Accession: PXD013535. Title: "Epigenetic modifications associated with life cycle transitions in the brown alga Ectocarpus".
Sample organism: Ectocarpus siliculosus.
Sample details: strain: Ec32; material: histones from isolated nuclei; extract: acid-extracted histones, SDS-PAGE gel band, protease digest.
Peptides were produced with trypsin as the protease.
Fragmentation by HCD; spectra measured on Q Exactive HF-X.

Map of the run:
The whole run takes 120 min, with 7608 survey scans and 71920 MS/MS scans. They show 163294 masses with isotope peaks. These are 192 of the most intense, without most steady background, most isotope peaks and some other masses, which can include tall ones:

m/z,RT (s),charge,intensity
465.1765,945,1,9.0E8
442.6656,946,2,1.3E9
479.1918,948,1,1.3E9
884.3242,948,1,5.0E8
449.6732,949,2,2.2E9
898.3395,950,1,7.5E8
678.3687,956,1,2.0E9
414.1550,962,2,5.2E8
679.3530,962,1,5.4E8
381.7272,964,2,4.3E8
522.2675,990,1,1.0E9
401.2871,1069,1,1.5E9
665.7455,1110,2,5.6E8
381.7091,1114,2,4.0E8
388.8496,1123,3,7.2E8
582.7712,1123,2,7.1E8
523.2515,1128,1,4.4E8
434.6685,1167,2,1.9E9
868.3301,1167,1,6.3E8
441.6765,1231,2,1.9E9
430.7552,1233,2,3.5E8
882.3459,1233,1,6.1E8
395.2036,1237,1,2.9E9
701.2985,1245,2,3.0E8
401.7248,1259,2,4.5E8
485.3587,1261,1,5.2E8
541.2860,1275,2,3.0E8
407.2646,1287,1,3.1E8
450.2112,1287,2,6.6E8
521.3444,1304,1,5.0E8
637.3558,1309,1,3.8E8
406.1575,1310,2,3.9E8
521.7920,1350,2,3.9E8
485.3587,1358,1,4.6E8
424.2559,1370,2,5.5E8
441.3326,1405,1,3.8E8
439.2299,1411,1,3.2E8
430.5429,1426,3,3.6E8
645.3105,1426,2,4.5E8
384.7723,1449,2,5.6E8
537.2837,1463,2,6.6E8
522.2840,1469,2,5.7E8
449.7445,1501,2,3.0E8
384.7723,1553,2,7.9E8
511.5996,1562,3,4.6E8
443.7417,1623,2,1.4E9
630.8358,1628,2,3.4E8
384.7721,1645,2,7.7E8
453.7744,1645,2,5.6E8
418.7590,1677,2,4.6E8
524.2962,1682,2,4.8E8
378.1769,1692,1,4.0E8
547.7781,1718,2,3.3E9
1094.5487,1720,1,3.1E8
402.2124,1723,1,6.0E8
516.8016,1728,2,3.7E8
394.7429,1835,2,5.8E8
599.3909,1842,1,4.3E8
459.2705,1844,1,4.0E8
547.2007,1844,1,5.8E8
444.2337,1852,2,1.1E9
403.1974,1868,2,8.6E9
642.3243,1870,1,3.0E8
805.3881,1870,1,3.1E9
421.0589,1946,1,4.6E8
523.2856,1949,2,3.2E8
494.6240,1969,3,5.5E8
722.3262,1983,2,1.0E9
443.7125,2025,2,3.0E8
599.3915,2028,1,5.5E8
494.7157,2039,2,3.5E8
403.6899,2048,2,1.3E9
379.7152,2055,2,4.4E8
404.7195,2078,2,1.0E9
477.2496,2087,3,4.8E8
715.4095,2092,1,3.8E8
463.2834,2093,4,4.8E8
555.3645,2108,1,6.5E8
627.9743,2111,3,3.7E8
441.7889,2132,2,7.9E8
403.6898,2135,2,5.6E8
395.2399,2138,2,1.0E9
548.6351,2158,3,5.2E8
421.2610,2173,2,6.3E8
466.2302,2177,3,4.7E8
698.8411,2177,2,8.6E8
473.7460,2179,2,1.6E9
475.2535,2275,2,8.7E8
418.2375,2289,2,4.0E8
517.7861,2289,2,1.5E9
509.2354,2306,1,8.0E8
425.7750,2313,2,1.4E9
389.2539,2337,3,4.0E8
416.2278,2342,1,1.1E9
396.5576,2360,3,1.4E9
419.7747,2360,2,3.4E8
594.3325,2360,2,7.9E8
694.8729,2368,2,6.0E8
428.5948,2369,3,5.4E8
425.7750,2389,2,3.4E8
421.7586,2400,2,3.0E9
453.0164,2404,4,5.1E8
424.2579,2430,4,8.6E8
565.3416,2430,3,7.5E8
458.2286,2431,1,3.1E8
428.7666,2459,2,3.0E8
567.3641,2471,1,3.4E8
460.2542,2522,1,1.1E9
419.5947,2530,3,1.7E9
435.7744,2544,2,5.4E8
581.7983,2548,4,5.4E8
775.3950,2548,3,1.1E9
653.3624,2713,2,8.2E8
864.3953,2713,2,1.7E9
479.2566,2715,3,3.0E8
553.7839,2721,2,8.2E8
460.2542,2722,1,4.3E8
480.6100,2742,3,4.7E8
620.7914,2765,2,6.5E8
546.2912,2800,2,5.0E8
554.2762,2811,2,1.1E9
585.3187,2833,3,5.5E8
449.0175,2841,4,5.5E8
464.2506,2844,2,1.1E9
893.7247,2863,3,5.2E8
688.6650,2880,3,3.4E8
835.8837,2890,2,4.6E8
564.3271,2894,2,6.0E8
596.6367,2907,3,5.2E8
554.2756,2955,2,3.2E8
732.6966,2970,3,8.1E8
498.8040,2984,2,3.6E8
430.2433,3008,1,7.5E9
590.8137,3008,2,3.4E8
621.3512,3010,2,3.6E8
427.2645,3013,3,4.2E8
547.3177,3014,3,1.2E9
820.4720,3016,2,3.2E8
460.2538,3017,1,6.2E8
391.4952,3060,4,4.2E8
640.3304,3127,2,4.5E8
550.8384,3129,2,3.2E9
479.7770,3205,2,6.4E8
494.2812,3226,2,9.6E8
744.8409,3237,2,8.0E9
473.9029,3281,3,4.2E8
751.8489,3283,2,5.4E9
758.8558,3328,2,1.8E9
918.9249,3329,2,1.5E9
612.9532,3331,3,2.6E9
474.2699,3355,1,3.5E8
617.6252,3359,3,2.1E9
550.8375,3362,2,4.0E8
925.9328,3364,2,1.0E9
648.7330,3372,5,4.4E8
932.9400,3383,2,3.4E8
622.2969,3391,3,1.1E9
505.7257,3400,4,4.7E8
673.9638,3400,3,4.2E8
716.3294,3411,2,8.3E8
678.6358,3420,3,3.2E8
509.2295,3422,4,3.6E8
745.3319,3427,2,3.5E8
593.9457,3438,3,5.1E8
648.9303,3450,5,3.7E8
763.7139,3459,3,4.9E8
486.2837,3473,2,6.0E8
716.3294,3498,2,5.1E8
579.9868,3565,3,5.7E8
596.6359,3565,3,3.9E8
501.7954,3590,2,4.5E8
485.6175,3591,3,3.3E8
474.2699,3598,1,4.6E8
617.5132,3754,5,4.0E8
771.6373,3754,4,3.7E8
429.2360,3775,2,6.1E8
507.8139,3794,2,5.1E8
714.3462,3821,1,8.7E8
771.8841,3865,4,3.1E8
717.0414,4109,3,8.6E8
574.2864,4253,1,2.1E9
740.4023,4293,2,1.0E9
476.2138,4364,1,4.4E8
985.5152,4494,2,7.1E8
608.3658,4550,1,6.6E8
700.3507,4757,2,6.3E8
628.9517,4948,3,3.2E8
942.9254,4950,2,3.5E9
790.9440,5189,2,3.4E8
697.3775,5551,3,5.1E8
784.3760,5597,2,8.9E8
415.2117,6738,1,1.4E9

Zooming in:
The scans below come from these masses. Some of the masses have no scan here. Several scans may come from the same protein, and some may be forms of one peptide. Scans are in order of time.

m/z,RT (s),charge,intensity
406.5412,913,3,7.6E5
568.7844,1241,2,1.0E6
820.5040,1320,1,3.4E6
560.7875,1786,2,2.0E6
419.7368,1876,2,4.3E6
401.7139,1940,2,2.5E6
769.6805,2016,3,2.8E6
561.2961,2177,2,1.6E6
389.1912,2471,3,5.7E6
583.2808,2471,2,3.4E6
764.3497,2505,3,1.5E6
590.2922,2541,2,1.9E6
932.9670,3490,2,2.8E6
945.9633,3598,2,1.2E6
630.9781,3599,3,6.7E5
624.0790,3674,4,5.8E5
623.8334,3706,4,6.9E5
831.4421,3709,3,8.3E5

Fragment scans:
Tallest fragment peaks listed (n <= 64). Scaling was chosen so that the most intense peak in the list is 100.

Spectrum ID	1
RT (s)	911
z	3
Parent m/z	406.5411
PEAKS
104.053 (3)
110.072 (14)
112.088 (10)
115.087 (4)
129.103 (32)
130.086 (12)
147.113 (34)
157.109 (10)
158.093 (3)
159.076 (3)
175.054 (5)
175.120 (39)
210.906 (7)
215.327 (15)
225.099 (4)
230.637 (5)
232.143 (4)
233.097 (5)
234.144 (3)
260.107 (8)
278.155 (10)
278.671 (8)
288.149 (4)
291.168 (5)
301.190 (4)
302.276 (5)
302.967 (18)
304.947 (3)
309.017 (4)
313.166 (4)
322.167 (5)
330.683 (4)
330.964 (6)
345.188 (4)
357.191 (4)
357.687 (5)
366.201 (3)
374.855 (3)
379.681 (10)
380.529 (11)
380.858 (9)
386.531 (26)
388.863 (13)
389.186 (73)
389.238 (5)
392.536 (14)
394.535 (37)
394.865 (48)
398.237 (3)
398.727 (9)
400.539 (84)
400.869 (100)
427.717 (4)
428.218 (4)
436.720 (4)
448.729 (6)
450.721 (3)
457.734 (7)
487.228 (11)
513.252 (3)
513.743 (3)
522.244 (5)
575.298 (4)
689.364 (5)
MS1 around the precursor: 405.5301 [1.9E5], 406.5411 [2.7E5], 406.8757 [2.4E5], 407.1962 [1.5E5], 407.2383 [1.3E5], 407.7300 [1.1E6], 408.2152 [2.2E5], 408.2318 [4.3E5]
Putative peptide: SGRADRDRER
Reliability: 55%
Other contenders: none in contention
Source protein: RRM domain-containing protein (Esi_0144_0071, D7FKJ7), if the peptide is right
Peak assignments:
| m/z | ion |
|---|---|
| 175.120 | y1 |
| 230.637 | y3^2 |
| 575.298 | y4 |
| 288.149 | y4^2 |
| 366.201 | y5^2 |
| 487.228 | b5 |
| 322.167 | b6^2 |
| 379.681 | b7^2 |
| 457.734 | b8^2 |
| 157.109 | y1-H2O |
| 158.093 | y1-NH3 |
| 357.191 | y5-H2O^2 |
| 357.687 | y5-NH3^2 |
| 450.721 | y7-NH3^2 |
| 313.166 | b6-H2O^2 |
| 448.729 | b8-H2O^2 |
| 513.252 | b9-H2O^2 |
| 513.743 | b9-NH3^2 |
| 400.539 | precursor-H2O^3 |
| 400.869 | precursor-NH3^3 |
| 112.088 | imm(R-NH3) |

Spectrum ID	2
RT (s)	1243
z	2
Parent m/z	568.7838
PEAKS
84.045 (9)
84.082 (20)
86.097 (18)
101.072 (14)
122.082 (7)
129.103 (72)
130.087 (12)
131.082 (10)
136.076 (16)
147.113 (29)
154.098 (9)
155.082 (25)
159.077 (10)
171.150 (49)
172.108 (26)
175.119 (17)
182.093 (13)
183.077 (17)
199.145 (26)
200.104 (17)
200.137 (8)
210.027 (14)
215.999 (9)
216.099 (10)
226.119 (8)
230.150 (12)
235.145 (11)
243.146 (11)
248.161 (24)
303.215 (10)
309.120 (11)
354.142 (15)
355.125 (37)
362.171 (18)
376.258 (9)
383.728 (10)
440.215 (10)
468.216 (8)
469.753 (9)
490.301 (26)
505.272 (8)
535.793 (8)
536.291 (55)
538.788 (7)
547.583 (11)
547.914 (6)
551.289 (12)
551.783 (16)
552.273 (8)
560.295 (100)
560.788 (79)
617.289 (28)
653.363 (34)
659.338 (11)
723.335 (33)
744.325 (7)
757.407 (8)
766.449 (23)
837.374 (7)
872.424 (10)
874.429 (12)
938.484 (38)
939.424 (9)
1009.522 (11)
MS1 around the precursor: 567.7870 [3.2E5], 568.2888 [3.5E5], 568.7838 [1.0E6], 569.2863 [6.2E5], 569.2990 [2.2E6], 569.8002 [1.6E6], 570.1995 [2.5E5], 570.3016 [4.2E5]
Putative peptide: VVTNPM[Oxidation]TGSSK
Reliability: 90%
Other contenders: none in contention
Source protein: RRM domain-containing protein (Esi_0144_0071, D7FKJ7)
Peak assignments:
| m/z | ion |
|---|---|
| 147.113 | y1 |
| 723.335 | y7 |
| 362.171 | y7^2 |
| 837.374 | y8 |
| 199.145 | b2 |
| 129.103 | y1-H2O |
| 130.087 | y1-NH3 |
| 659.338 | y7-CH4SO |
| 874.429 | y9-CH4SO |
| 171.150 | a2 |
| 84.082 | imm(K-NH3) |
Probable co-eluting peptide: QAGDLYNKTK/2 at m/z 569.30, with b2 200.104, y2 248.161, y3 376.258, y4 490.301, y5 653.363, y6 766.449

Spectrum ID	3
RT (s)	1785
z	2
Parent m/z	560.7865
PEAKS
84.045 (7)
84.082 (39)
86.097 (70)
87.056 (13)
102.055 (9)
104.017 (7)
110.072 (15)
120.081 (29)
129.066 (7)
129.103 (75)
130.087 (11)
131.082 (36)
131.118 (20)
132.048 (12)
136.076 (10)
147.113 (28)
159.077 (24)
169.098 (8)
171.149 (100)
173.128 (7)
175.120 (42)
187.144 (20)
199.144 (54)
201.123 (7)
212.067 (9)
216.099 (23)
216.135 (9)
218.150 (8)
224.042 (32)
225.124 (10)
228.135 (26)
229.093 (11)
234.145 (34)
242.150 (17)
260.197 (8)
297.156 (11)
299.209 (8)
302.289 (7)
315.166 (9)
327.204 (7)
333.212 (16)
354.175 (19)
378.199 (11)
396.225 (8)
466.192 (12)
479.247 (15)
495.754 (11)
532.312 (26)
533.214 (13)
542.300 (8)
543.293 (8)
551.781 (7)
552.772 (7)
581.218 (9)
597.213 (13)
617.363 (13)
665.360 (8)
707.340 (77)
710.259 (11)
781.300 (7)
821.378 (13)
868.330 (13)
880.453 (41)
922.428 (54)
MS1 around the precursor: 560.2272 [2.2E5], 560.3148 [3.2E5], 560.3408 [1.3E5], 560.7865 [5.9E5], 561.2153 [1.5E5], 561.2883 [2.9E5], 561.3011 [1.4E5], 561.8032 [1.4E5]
Compared with scan 2, this peptide measures about 15.99 Da lighter. The peaks in common include that scan's b2 and y1. Moved by the same mass, divided by the ion's charge: scan 2's y7 to 707.340, y7^2 to 354.175, y8 to 821.378.
Putative peptide: VVTNPMTGSSK
Reliability: 99%
Other contenders: none in contention
Source protein: RRM domain-containing protein (Esi_0144_0071, D7FKJ7)
Peak assignments:
| m/z | ion |
|---|---|
| 147.113 | y1 |
| 234.145 | y2 |
| 378.199 | y4 |
| 479.247 | y5 |
| 707.340 | y7 |
| 354.175 | y7^2 |
| 821.378 | y8 |
| 922.428 | y9 |
| 199.144 | b2 |
| 129.103 | y1-H2O |
| 130.087 | y1-NH3 |
| 216.135 | y2-H2O |
| 396.225 | b4-H2O |
| 171.149 | a2 |
| 551.781 | precursor-H2O^2 |
| 297.156 | int(VTN-H2O) |
| 315.166 | int(VTN) |
| 84.082 | imm(K-NH3) |
| 87.056 | imm(N) |

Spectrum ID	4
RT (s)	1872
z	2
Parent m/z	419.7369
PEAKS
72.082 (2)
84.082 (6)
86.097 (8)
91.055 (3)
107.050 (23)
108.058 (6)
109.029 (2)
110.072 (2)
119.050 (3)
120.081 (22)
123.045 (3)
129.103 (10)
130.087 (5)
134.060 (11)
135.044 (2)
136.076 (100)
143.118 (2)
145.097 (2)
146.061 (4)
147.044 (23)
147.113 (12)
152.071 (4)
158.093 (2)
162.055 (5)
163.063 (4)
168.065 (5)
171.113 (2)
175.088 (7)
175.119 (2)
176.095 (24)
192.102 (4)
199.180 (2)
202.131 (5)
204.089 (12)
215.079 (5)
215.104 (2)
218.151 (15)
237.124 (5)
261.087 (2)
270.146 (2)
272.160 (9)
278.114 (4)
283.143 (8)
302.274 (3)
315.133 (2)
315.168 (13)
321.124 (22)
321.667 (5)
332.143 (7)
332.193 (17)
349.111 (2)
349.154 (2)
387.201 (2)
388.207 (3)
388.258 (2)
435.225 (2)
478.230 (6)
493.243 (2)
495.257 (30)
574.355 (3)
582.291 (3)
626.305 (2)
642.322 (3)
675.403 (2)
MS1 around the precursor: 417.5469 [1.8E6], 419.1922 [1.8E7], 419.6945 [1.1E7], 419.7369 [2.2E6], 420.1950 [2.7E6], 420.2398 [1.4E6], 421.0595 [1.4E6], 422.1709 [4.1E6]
Putative peptide: YTSVLGAK
Reliability: 98%
Other contenders: none in contention
Source protein: RRM domain-containing protein (Esi_0144_0071, D7FKJ7)
Peak assignments:
| m/z | ion |
|---|---|
| 147.113 | y1 |
| 218.151 | y2 |
| 388.258 | y4 |
| 574.355 | y6 |
| 675.403 | y7 |
| 129.103 | y1-H2O |
| 130.087 | y1-NH3 |
| 237.124 | a2 |
| 72.082 | imm(V) |
| 84.082 | imm(K-NH3) |
| 86.097 | imm(L/I) |
| 136.076 | imm(Y) |

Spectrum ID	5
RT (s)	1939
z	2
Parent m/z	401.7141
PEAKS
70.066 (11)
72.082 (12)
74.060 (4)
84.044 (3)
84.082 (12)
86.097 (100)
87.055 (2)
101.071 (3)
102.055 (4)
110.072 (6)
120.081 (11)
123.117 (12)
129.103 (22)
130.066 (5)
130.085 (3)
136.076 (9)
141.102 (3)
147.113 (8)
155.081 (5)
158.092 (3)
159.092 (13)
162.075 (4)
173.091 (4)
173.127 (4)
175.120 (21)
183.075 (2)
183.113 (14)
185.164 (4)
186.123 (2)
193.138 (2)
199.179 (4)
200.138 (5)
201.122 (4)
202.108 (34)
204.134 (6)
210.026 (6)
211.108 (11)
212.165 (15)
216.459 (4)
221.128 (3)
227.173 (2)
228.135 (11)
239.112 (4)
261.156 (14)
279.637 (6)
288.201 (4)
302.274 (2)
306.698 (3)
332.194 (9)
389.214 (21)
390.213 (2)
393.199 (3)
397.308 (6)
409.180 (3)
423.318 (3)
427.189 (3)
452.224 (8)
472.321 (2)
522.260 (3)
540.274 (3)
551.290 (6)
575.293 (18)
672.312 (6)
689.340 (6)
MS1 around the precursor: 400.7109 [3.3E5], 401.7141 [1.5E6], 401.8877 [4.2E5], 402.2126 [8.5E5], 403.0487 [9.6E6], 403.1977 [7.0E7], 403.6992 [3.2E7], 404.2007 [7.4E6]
Putative peptide: LNWGAGGK
Reliability: 99%
Other contenders: none in contention
Source protein: RRM domain-containing protein (Esi_0144_0071, D7FKJ7)
Peak assignments:
| m/z | ion |
|---|---|
| 147.113 | y1 |
| 204.134 | y2 |
| 261.156 | y3 |
| 332.194 | y4 |
| 389.214 | y5 |
| 575.293 | y6 |
| 689.340 | y7 |
| 228.135 | b2 |
| 129.103 | y1-H2O |
| 130.085 | y1-NH3 |
| 186.123 | y2-H2O |
| 279.637 | y6-NH3^2 |
| 672.312 | y7-NH3 |
| 211.108 | b2-NH3 |
| 200.138 | a2 |
| 393.199 | precursor-NH3^2 |
| 84.082 | imm(K-NH3) |
| 86.097 | imm(L/I) |
| 87.055 | imm(N) |
| 159.092 | imm(W) |

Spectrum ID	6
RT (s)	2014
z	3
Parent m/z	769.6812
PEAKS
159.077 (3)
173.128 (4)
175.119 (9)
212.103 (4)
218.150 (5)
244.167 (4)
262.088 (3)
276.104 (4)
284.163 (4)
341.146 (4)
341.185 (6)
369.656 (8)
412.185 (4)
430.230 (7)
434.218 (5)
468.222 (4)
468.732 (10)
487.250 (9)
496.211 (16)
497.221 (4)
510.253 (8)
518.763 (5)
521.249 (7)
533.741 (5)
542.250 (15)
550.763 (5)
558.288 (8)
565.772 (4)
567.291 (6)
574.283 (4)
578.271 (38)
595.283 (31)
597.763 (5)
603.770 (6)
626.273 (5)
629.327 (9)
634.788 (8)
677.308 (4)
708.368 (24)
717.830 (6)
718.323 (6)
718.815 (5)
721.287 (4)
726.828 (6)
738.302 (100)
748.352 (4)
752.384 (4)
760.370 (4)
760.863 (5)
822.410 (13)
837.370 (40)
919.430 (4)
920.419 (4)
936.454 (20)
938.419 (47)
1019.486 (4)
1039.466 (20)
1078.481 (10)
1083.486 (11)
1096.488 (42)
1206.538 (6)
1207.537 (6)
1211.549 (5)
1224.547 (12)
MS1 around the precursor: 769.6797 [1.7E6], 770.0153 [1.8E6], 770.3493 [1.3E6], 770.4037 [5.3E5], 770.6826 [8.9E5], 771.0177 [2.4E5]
Putative peptide: ASAEHVINNM[Oxidation]QGTTVC[Carbamidomethyl]GSC[Carbamidomethyl]VR
Reliability: 99%
Other contenders: none in contention
Source protein: RRM domain-containing protein (Esi_0144_0071, D7FKJ7)
Peak assignments:
| m/z | ion |
|---|---|
| 175.119 | y1 |
| 434.218 | y3 |
| 521.249 | y4 |
| 578.271 | y5 |
| 738.302 | y6 |
| 369.656 | y6^2 |
| 837.370 | y7 |
| 938.419 | y8 |
| 1039.466 | y9 |
| 1096.488 | y10 |
| 1224.547 | y11 |
| 159.077 | b2 |
| 496.211 | b5 |
| 595.283 | b6 |
| 708.368 | b7 |
| 822.410 | b8 |
| 936.454 | b9 |
| 468.732 | b9^2 |
| 1083.486 | b10 |
| 542.250 | b10^2 |
| 1211.549 | b11 |
| 634.788 | b12^2 |
| 1078.481 | y10-H2O |
| 1206.538 | y11-H2O |
| 603.770 | y11-H2O^2 |
| 212.103 | b3-H2O |
| 341.146 | b4-H2O |
| 919.430 | b9-NH3 |
| 1019.486 | b10-CH4SO |
| 597.763 | b11-NH3^2 |
| 626.273 | b12-NH3^2 |
| 726.828 | b14-H2O^2 |
| 468.222 | a5 |
| 567.291 | a6 |
| 748.352 | precursor-CH4SO^3 |
| 262.088 | int(NM[Oxidation]) |
| 276.104 | int(M[Oxidation]Q) |
| 1207.537 | y11-H2O M+1 |

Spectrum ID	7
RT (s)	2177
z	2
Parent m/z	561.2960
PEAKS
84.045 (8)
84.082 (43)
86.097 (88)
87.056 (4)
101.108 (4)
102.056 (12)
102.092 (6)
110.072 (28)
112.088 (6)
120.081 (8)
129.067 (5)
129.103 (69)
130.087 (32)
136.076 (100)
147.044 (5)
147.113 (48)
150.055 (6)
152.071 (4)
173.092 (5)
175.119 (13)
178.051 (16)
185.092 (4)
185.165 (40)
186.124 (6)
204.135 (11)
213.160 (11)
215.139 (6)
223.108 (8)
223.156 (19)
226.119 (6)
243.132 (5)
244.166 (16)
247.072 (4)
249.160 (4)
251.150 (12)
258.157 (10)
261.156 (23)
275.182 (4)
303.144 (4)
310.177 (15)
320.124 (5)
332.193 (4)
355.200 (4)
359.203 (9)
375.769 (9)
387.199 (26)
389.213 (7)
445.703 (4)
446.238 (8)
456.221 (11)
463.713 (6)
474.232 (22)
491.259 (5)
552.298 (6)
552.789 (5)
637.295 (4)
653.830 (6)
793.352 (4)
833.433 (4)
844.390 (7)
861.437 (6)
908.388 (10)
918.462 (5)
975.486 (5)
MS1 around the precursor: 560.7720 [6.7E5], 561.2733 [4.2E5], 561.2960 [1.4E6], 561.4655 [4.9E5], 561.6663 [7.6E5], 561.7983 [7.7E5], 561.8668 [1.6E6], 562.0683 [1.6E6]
Relative to scan 5, this peptide measures about 319.16 Da heavier. Recurring here: that scan's y1, y2, y3, y4 and y5.
Putative peptide: YRLNWGAGGK
Reliability: 99%
Other contenders: none in contention
Source protein: RRM domain-containing protein (Esi_0144_0071, D7FKJ7)
Peak assignments:
| m/z | ion |
|---|---|
| 147.113 | y1 |
| 204.135 | y2 |
| 261.156 | y3 |
| 332.193 | y4 |
| 389.213 | y5 |
| 861.437 | b7 |
| 918.462 | b8 |
| 975.486 | b9 |
| 129.103 | y1-H2O |
| 130.087 | y1-NH3 |
| 186.124 | y2-H2O |
| 303.144 | b2-NH3 |
| 552.298 | precursor-H2O^2 |
| 552.789 | precursor-NH3^2 |
| 84.082 | imm(K-NH3) |
| 86.097 | imm(L/I) |
| 87.056 | imm(N) |
| 101.108 | imm(K) |
| 112.088 | imm(R-NH3) |
| 136.076 | imm(Y) |

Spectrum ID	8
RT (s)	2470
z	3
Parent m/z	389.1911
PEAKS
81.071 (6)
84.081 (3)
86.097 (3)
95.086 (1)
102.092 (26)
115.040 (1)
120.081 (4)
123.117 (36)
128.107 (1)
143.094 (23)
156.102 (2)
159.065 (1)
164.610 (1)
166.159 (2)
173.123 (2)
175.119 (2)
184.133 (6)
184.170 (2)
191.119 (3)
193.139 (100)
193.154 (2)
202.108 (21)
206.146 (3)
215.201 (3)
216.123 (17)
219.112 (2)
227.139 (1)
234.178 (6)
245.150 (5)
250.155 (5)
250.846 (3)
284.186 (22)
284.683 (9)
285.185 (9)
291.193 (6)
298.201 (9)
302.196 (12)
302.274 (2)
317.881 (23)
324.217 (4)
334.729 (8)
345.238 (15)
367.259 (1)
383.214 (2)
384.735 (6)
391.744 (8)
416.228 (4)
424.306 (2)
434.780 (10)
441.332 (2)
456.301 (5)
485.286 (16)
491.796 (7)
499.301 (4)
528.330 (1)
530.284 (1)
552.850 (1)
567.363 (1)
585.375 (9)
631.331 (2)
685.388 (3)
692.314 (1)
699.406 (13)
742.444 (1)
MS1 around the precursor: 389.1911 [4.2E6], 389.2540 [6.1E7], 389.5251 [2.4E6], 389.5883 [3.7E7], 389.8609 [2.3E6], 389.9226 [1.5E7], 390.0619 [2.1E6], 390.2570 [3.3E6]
Putative peptide: GC[Carbamidomethyl]AFVTFAHR
Reliability: 90%
Other contenders: none in contention
Source protein: RRM domain-containing protein (Esi_0144_0071, D7FKJ7)
Peak assignments:
| m/z | ion |
|---|---|
| 175.119 | y1 |
| 383.214 | y3 |
| 530.284 | y4 |
| 631.331 | y5 |
| 120.081 | imm(F) |

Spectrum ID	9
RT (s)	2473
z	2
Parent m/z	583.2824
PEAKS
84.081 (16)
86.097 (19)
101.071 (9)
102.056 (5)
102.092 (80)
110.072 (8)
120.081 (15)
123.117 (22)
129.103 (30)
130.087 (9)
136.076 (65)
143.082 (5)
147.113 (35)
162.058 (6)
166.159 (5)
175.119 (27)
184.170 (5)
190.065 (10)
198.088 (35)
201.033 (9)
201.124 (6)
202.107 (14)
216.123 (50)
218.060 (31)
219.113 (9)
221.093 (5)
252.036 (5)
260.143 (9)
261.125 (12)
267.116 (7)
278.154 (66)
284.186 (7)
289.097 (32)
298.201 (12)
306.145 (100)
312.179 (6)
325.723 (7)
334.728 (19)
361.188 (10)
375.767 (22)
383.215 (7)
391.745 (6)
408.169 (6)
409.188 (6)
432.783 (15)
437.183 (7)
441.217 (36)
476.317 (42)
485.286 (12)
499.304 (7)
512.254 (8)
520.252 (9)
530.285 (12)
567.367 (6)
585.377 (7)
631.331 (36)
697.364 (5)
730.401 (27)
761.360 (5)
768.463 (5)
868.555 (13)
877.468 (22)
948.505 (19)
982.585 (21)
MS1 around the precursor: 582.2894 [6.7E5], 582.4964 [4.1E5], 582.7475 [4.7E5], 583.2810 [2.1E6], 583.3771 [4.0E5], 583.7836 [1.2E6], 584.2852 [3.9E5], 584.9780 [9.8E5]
Same neutral mass as scan 8, in a different charge state and at about the same time. The peaks in common include that scan's y1, y3, y4 and y5.
Putative peptide: GC[Carbamidomethyl]AFVTFAHR
Reliability: 99%
Other contenders: none in contention
Source protein: RRM domain-containing protein (Esi_0144_0071, D7FKJ7)
Peak assignments:
| m/z | ion |
|---|---|
| 175.119 | y1 |
| 312.179 | y2 |
| 383.215 | y3 |
| 530.285 | y4 |
| 631.331 | y5 |
| 730.401 | y6 |
| 877.468 | y7 |
| 948.505 | y8 |
| 218.060 | b2 |
| 289.097 | b3 |
| 190.065 | a2 |
| 110.072 | imm(H) |
| 120.081 | imm(F) |

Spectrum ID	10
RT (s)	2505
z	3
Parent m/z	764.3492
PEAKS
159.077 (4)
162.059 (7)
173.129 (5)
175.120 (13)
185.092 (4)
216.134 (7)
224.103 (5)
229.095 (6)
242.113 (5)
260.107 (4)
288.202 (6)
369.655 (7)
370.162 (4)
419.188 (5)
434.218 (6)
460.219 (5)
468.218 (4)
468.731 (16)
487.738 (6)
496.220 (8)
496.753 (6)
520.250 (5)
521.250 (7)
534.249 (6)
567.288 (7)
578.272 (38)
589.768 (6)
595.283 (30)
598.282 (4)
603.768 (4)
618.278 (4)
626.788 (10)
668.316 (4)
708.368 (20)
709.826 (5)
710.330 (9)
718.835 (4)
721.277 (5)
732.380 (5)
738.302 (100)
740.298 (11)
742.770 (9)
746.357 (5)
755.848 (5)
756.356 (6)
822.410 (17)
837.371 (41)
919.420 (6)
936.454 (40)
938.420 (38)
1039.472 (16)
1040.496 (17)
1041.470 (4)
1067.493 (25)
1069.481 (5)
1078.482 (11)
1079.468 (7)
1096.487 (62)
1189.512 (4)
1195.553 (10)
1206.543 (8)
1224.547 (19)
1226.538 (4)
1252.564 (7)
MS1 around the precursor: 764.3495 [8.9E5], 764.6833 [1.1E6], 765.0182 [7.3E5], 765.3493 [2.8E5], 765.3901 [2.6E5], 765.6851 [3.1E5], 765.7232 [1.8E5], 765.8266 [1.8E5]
Against scan 6, the neutral mass is about 16.00 Da lighter. Shared peaks include scan 6's y5, y6, y6^2, y7, y8, y9, y10 and y11. Shifted by that mass, divided by the ion's charge: scan 6's b10 to 1067.493, b10^2 to 534.249, b11 to 1195.553, b12^2 to 626.788.
Putative peptide: ASAEHVINNMQGTTVC[Carbamidomethyl]GSC[Carbamidomethyl]VR
Reliability: 99%
Other contenders: none in contention
Source protein: RRM domain-containing protein (Esi_0144_0071, D7FKJ7)
Peak assignments:
| m/z | ion |
|---|---|
| 175.120 | y1 |
| 434.218 | y3 |
| 521.250 | y4 |
| 578.272 | y5 |
| 738.302 | y6 |
| 369.655 | y6^2 |
| 837.371 | y7 |
| 419.188 | y7^2 |
| 938.420 | y8 |
| 1039.472 | y9 |
| 1096.487 | y10 |
| 1224.547 | y11 |
| 159.077 | b2 |
| 496.220 | b5 |
| 595.283 | b6 |
| 708.368 | b7 |
| 822.410 | b8 |
| 936.454 | b9 |
| 468.731 | b9^2 |
| 1067.493 | b10 |
| 534.249 | b10^2 |
| 1195.553 | b11 |
| 598.282 | b11^2 |
| 1252.564 | b12 |
| 626.788 | b12^2 |
| 721.277 | y6-NH3 |
| 1078.482 | y10-H2O |
| 1079.468 | y10-NH3 |
| 1206.543 | y11-H2O |
| 603.768 | y11-H2O^2 |
| 919.420 | b9-NH3 |
| 460.219 | b9-NH3^2 |
| 589.768 | b11-NH3^2 |
| 618.278 | b12-NH3^2 |
| 668.316 | b13-H2O^2 |
| 718.835 | b14-H2O^2 |
| 468.218 | a5 |
| 567.288 | a6 |
| 229.095 | int(NN) |
| 260.107 | int(MQ) |

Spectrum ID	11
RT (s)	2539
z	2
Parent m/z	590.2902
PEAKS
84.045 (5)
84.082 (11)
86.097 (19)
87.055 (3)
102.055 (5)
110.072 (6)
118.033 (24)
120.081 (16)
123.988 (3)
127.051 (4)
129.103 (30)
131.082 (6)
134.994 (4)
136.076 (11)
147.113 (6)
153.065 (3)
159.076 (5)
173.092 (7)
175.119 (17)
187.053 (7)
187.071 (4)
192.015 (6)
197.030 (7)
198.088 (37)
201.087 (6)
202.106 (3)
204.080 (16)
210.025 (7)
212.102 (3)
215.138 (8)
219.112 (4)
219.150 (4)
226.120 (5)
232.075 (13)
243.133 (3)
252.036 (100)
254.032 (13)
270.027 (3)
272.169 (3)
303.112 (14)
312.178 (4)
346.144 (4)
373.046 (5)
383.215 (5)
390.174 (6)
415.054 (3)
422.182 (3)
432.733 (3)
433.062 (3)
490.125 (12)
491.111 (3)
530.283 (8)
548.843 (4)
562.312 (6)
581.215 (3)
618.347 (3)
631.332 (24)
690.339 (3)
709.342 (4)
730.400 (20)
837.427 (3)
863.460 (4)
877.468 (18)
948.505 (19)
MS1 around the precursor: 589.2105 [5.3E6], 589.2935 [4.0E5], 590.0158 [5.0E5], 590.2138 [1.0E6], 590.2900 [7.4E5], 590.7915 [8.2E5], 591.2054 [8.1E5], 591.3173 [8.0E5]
Relative to scan 8, this peptide measures about 14.01 Da heavier. The peaks in common include scan 8's y1, y3, y4 and y5.
Putative peptide: GC[Propionamide]AFVTFAHR
Reliability: 75%
Other contenders: none in contention
Source protein: RRM domain-containing protein (Esi_0144_0071, D7FKJ7), if the peptide is right
Peak assignments:
| m/z | ion |
|---|---|
| 175.119 | y1 |
| 312.178 | y2 |
| 383.215 | y3 |
| 530.283 | y4 |
| 631.332 | y5 |
| 730.400 | y6 |
| 877.468 | y7 |
| 948.505 | y8 |
| 232.075 | b2 |
| 303.112 | b3 |
| 204.080 | a2 |
| 110.072 | imm(H) |
| 120.081 | imm(F) |

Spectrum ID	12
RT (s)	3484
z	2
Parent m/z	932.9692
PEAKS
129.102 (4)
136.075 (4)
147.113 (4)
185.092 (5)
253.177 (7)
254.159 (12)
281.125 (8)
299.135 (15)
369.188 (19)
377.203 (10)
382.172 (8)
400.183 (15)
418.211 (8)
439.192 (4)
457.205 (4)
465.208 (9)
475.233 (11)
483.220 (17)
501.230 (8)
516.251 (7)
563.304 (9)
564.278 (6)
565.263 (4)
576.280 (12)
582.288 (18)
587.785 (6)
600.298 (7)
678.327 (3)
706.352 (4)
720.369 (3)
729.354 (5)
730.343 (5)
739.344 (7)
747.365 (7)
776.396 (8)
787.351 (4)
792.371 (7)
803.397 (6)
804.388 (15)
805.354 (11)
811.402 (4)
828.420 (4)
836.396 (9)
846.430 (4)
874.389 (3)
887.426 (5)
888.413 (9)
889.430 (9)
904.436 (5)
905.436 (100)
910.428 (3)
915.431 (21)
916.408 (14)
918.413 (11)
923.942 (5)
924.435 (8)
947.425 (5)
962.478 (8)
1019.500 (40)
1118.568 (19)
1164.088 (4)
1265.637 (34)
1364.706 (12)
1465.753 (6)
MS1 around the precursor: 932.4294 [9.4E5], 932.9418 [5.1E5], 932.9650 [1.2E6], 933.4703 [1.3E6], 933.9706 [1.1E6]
Putative peptide: PSNTTVFVGGINDSVTEK
Reliability: 99%
Other contenders: none in contention
Source protein: RRM domain-containing protein (Esi_0144_0071, D7FKJ7)
Peak assignments:
| m/z | ion |
|---|---|
| 147.113 | y1 |
| 377.203 | y3 |
| 563.304 | y5 |
| 678.327 | y6 |
| 792.371 | y7 |
| 962.478 | y9 |
| 1019.500 | y10 |
| 1118.568 | y11 |
| 1265.637 | y12 |
| 1364.706 | y13 |
| 1465.753 | y14 |
| 185.092 | b2 |
| 299.135 | b3 |
| 400.183 | b4 |
| 501.230 | b5 |
| 600.298 | b6 |
| 747.365 | b7 |
| 846.430 | b8 |
| 129.102 | y1-H2O |
| 281.125 | b3-H2O |
| 382.172 | b4-H2O |
| 483.220 | b5-H2O |
| 582.288 | b6-H2O |
| 729.354 | b7-H2O |
| 730.343 | b7-NH3 |
| 828.420 | b8-H2O |

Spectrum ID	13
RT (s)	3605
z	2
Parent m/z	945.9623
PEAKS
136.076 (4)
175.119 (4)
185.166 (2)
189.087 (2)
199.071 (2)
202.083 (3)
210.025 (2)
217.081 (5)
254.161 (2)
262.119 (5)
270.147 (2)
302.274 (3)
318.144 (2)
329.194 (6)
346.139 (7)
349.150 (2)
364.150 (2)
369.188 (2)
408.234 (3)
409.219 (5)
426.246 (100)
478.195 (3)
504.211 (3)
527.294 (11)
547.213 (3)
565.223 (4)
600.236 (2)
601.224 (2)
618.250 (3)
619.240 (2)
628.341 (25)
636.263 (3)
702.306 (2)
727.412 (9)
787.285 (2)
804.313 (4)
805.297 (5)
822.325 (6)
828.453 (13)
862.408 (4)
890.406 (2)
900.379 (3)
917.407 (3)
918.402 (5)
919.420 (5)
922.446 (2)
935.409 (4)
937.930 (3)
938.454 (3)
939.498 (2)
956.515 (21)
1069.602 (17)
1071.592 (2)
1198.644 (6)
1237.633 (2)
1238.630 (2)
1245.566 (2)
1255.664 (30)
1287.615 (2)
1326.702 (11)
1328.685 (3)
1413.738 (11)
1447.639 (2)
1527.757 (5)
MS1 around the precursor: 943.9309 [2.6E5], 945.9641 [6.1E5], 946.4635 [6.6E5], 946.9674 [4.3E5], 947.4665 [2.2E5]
Putative peptide: DTFNSAGEIQTVTTPPGR
Reliability: 99%
Other contenders: none in contention
Source protein: RRM domain-containing protein (Esi_0144_0071, D7FKJ7)
Peak assignments:
| m/z | ion |
|---|---|
| 175.119 | y1 |
| 329.194 | y3 |
| 426.246 | y4 |
| 527.294 | y5 |
| 628.341 | y6 |
| 727.412 | y7 |
| 828.453 | y8 |
| 956.515 | y9 |
| 1069.602 | y10 |
| 1198.644 | y11 |
| 1255.664 | y12 |
| 1326.702 | y13 |
| 1413.738 | y14 |
| 217.081 | b2 |
| 364.150 | b3 |
| 478.195 | b4 |
| 565.223 | b5 |
| 636.263 | b6 |
| 822.325 | b8 |
| 935.409 | b9 |
| 408.234 | y4-H2O |
| 409.219 | y4-NH3 |
| 939.498 | y9-NH3 |
| 1238.630 | y12-NH3 |
| 199.071 | b2-H2O |
| 346.139 | b3-H2O |
| 547.213 | b5-H2O |
| 618.250 | b6-H2O |
| 619.240 | b6-NH3 |
| 804.313 | b8-H2O |
| 805.297 | b8-NH3 |
| 917.407 | b9-H2O |
| 1245.566 | b12-H2O |
| 189.087 | a2 |
| 202.083 | int(NS) |
| 262.119 | int(FN) |
| 349.150 | int(FNS) |

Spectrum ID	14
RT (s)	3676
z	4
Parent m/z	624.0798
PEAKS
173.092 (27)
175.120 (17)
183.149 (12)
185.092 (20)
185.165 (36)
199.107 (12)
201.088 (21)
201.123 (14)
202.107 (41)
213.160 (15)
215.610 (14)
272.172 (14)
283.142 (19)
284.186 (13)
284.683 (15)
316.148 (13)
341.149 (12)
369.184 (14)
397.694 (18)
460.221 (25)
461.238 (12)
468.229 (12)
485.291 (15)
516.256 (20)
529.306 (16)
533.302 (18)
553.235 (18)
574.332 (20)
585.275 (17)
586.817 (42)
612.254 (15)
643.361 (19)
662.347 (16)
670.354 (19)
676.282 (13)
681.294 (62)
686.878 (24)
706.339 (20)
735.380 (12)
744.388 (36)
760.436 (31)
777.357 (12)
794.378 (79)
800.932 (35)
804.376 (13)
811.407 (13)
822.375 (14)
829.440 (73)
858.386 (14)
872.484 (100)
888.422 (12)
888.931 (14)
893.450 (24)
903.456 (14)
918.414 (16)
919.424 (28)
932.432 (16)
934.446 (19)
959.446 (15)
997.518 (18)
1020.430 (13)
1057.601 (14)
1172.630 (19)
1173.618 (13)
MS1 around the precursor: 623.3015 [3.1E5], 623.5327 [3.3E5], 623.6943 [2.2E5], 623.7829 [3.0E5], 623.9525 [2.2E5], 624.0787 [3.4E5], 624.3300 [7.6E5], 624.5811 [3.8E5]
Putative peptide: NHETAQLVLDSLN[Deamidated]GKPIEGTSLR
Reliability: 99%
Other contenders: none in contention
Source protein: RRM domain-containing protein (Esi_0144_0071, D7FKJ7)
Peak assignments:
| m/z | ion |
|---|---|
| 175.120 | y1 |
| 533.302 | y5 |
| 662.347 | y6 |
| 872.484 | y8 |
| 1057.601 | y10 |
| 529.306 | y10^2 |
| 1172.630 | y11 |
| 586.817 | y11^2 |
| 643.361 | y12^2 |
| 686.878 | y13^2 |
| 744.388 | y14^2 |
| 800.932 | y15^2 |
| 553.235 | b5 |
| 681.294 | b6 |
| 341.149 | b6^2 |
| 794.378 | b7 |
| 397.694 | b7^2 |
| 893.450 | b8 |
| 811.407 | b15^2 |
| 735.380 | y14-H2O^2 |
| 777.357 | b7-NH3 |
| 173.092 | int(TA) |
| 185.165 | int(LV-CO) |
| 201.123 | int(SL) |
| 213.160 | int(LV) |
| 316.148 | int(LDS) |

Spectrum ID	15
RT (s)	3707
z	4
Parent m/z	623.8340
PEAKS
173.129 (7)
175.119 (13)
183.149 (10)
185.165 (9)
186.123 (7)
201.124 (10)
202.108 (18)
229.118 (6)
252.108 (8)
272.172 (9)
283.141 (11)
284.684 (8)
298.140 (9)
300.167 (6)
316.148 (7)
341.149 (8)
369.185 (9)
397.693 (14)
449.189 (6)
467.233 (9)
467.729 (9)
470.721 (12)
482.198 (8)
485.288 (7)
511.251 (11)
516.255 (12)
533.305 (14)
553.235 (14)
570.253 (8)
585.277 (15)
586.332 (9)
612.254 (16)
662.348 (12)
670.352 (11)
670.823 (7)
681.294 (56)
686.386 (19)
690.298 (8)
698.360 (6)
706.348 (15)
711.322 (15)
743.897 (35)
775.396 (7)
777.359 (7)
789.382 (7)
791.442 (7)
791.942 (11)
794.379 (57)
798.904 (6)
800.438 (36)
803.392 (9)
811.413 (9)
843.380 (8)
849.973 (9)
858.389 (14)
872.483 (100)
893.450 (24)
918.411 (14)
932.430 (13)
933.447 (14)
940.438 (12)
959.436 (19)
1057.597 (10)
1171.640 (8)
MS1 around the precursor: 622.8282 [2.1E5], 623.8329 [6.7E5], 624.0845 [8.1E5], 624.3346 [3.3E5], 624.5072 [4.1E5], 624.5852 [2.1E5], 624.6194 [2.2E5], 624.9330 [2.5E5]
Compared with scan 14, this peptide measures about 0.98 Da lighter. Recurring here: that scan's b7, b7^2, b8, y1, y5, y6, y8 and y10. Shifted by that mass, divided by the ion's charge: scan 14's y11 to 1171.640, y11^2 to 586.332, y13^2 to 686.386, y14^2 to 743.897, y15^2 to 800.438.
Putative peptide: NHETAQLVLDSLNGKPIEGTSLR
Reliability: 99%
Other contenders: none in contention
Source protein: RRM domain-containing protein (Esi_0144_0071, D7FKJ7)
Peak assignments:
| m/z | ion |
|---|---|
| 175.119 | y1 |
| 533.305 | y5 |
| 662.348 | y6 |
| 872.483 | y8 |
| 1057.597 | y10 |
| 1171.640 | y11 |
| 586.332 | y11^2 |
| 686.386 | y13^2 |
| 743.897 | y14^2 |
| 800.438 | y15^2 |
| 849.973 | y16^2 |
| 252.108 | b2 |
| 482.198 | b4 |
| 553.235 | b5 |
| 681.294 | b6 |
| 341.149 | b6^2 |
| 794.379 | b7 |
| 397.693 | b7^2 |
| 893.450 | b8 |
| 791.442 | y15-H2O^2 |
| 777.359 | b7-NH3 |
| 173.129 | int(SL-CO) |
| 186.123 | int(GK) |
| 201.124 | int(SL) |
| 229.118 | int(LD) |
| 298.140 | int(LDS-H2O) |
| 300.167 | int(NGK) |
| 316.148 | int(LDS) |
| 791.942 | y15-H2O^2 M+1 |

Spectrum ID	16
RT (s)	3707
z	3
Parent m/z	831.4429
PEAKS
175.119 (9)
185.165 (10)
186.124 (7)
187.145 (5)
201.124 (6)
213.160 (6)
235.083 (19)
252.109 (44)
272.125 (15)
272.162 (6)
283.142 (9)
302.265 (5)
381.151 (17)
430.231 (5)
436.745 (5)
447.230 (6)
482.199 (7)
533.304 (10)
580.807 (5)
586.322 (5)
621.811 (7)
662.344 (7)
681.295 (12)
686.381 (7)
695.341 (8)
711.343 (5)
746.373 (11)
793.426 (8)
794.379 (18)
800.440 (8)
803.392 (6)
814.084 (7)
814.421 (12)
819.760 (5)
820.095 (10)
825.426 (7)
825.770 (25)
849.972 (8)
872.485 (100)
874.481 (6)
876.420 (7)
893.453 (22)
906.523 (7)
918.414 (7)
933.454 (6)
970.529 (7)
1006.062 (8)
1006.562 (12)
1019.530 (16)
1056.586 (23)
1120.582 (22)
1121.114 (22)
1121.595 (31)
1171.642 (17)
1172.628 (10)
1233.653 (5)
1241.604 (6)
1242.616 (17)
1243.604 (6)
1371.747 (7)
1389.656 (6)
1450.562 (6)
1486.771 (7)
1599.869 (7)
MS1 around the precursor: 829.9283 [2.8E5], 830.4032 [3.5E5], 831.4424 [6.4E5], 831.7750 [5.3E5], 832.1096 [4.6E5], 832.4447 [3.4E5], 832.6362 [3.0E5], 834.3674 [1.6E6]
Same neutral mass as scan 15, at another charge and at about the same time. The peaks in common include that scan's y5, y6, y8, y11, y11^2, y13^2, y15^2 and y16^2.
Putative peptide: NHETAQLVLDSLNGKPIEGTSLR
Reliability: 99%
Other contenders: none in contention
Source protein: RRM domain-containing protein (Esi_0144_0071, D7FKJ7)
Peak assignments:
| m/z | ion |
|---|---|
| 175.119 | y1 |
| 533.304 | y5 |
| 662.344 | y6 |
| 872.485 | y8 |
| 436.745 | y8^2 |
| 1171.642 | y11 |
| 586.322 | y11^2 |
| 1371.747 | y13 |
| 686.381 | y13^2 |
| 1486.771 | y14 |
| 1599.869 | y15 |
| 800.440 | y15^2 |
| 849.972 | y16^2 |
| 906.523 | y17^2 |
| 1006.062 | y19^2 |
| 1056.586 | y20^2 |
| 1121.114 | y21^2 |
| 793.426 | y22^3 |
| 252.109 | b2 |
| 381.151 | b3 |
| 482.199 | b4 |
| 681.295 | b6 |
| 794.379 | b7 |
| 893.453 | b8 |
| 447.230 | b8^2 |
| 235.083 | b2-NH3 |
| 876.420 | b8-NH3 |
| 825.770 | precursor-NH3^3 |
| 185.165 | int(LV-CO) |
| 186.124 | int(GK) |
| 201.124 | int(SL) |
| 213.160 | int(LV) |
| 1006.562 | y19^2 M+1 |

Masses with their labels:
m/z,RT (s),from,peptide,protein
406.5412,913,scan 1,SGRADRDRER (uncertain),"RRM domain-containing protein (D7FKJ7), if the peptide is right"
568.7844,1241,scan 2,VVTNPM[Oxidation]TGSSK,RRM domain-containing protein (D7FKJ7)
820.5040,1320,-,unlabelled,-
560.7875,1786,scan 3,VVTNPMTGSSK,RRM domain-containing protein (D7FKJ7)
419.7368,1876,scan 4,YTSVLGAK,RRM domain-containing protein (D7FKJ7)
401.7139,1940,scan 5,LNWGAGGK,RRM domain-containing protein (D7FKJ7)
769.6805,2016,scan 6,ASAEHVINNM[Oxidation]QGTTVC[Carbamidomethyl]GSC[Carbamidomethyl]VR,RRM domain-containing protein (D7FKJ7)
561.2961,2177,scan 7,YRLNWGAGGK,RRM domain-containing protein (D7FKJ7)
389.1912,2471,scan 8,GC[Carbamidomethyl]AFVTFAHR,RRM domain-containing protein (D7FKJ7)
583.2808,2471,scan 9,GC[Carbamidomethyl]AFVTFAHR,RRM domain-containing protein (D7FKJ7)
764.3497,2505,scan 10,ASAEHVINNMQGTTVC[Carbamidomethyl]GSC[Carbamidomethyl]VR,RRM domain-containing protein (D7FKJ7)
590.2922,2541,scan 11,GC[Propionamide]AFVTFAHR (uncertain),"RRM domain-containing protein (D7FKJ7), if the peptide is right"
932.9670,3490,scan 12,PSNTTVFVGGINDSVTEK,RRM domain-containing protein (D7FKJ7)
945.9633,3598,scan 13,DTFNSAGEIQTVTTPPGR,RRM domain-containing protein (D7FKJ7)
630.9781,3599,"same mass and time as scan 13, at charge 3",DTFNSAGEIQTVTTPPGR,RRM domain-containing protein (D7FKJ7)
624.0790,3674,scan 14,NHETAQLVLDSLN[Deamidated]GKPIEGTSLR,RRM domain-containing protein (D7FKJ7)
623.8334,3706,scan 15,NHETAQLVLDSLNGKPIEGTSLR,RRM domain-containing protein (D7FKJ7)
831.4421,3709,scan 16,NHETAQLVLDSLNGKPIEGTSLR,RRM domain-containing protein (D7FKJ7)

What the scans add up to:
- Scans 2, 3, 4, 5, 6, 7, 8, 9, 10, 12, 13, 14, 15 and 16: 9 peptides of RRM domain-containing protein (Esi_0144_0071, D7FKJ7). These scans cover residues 67-99, 131-149, 201-218 and 222-270 of its 434 residues. Scans 1 and 11 may belong here too.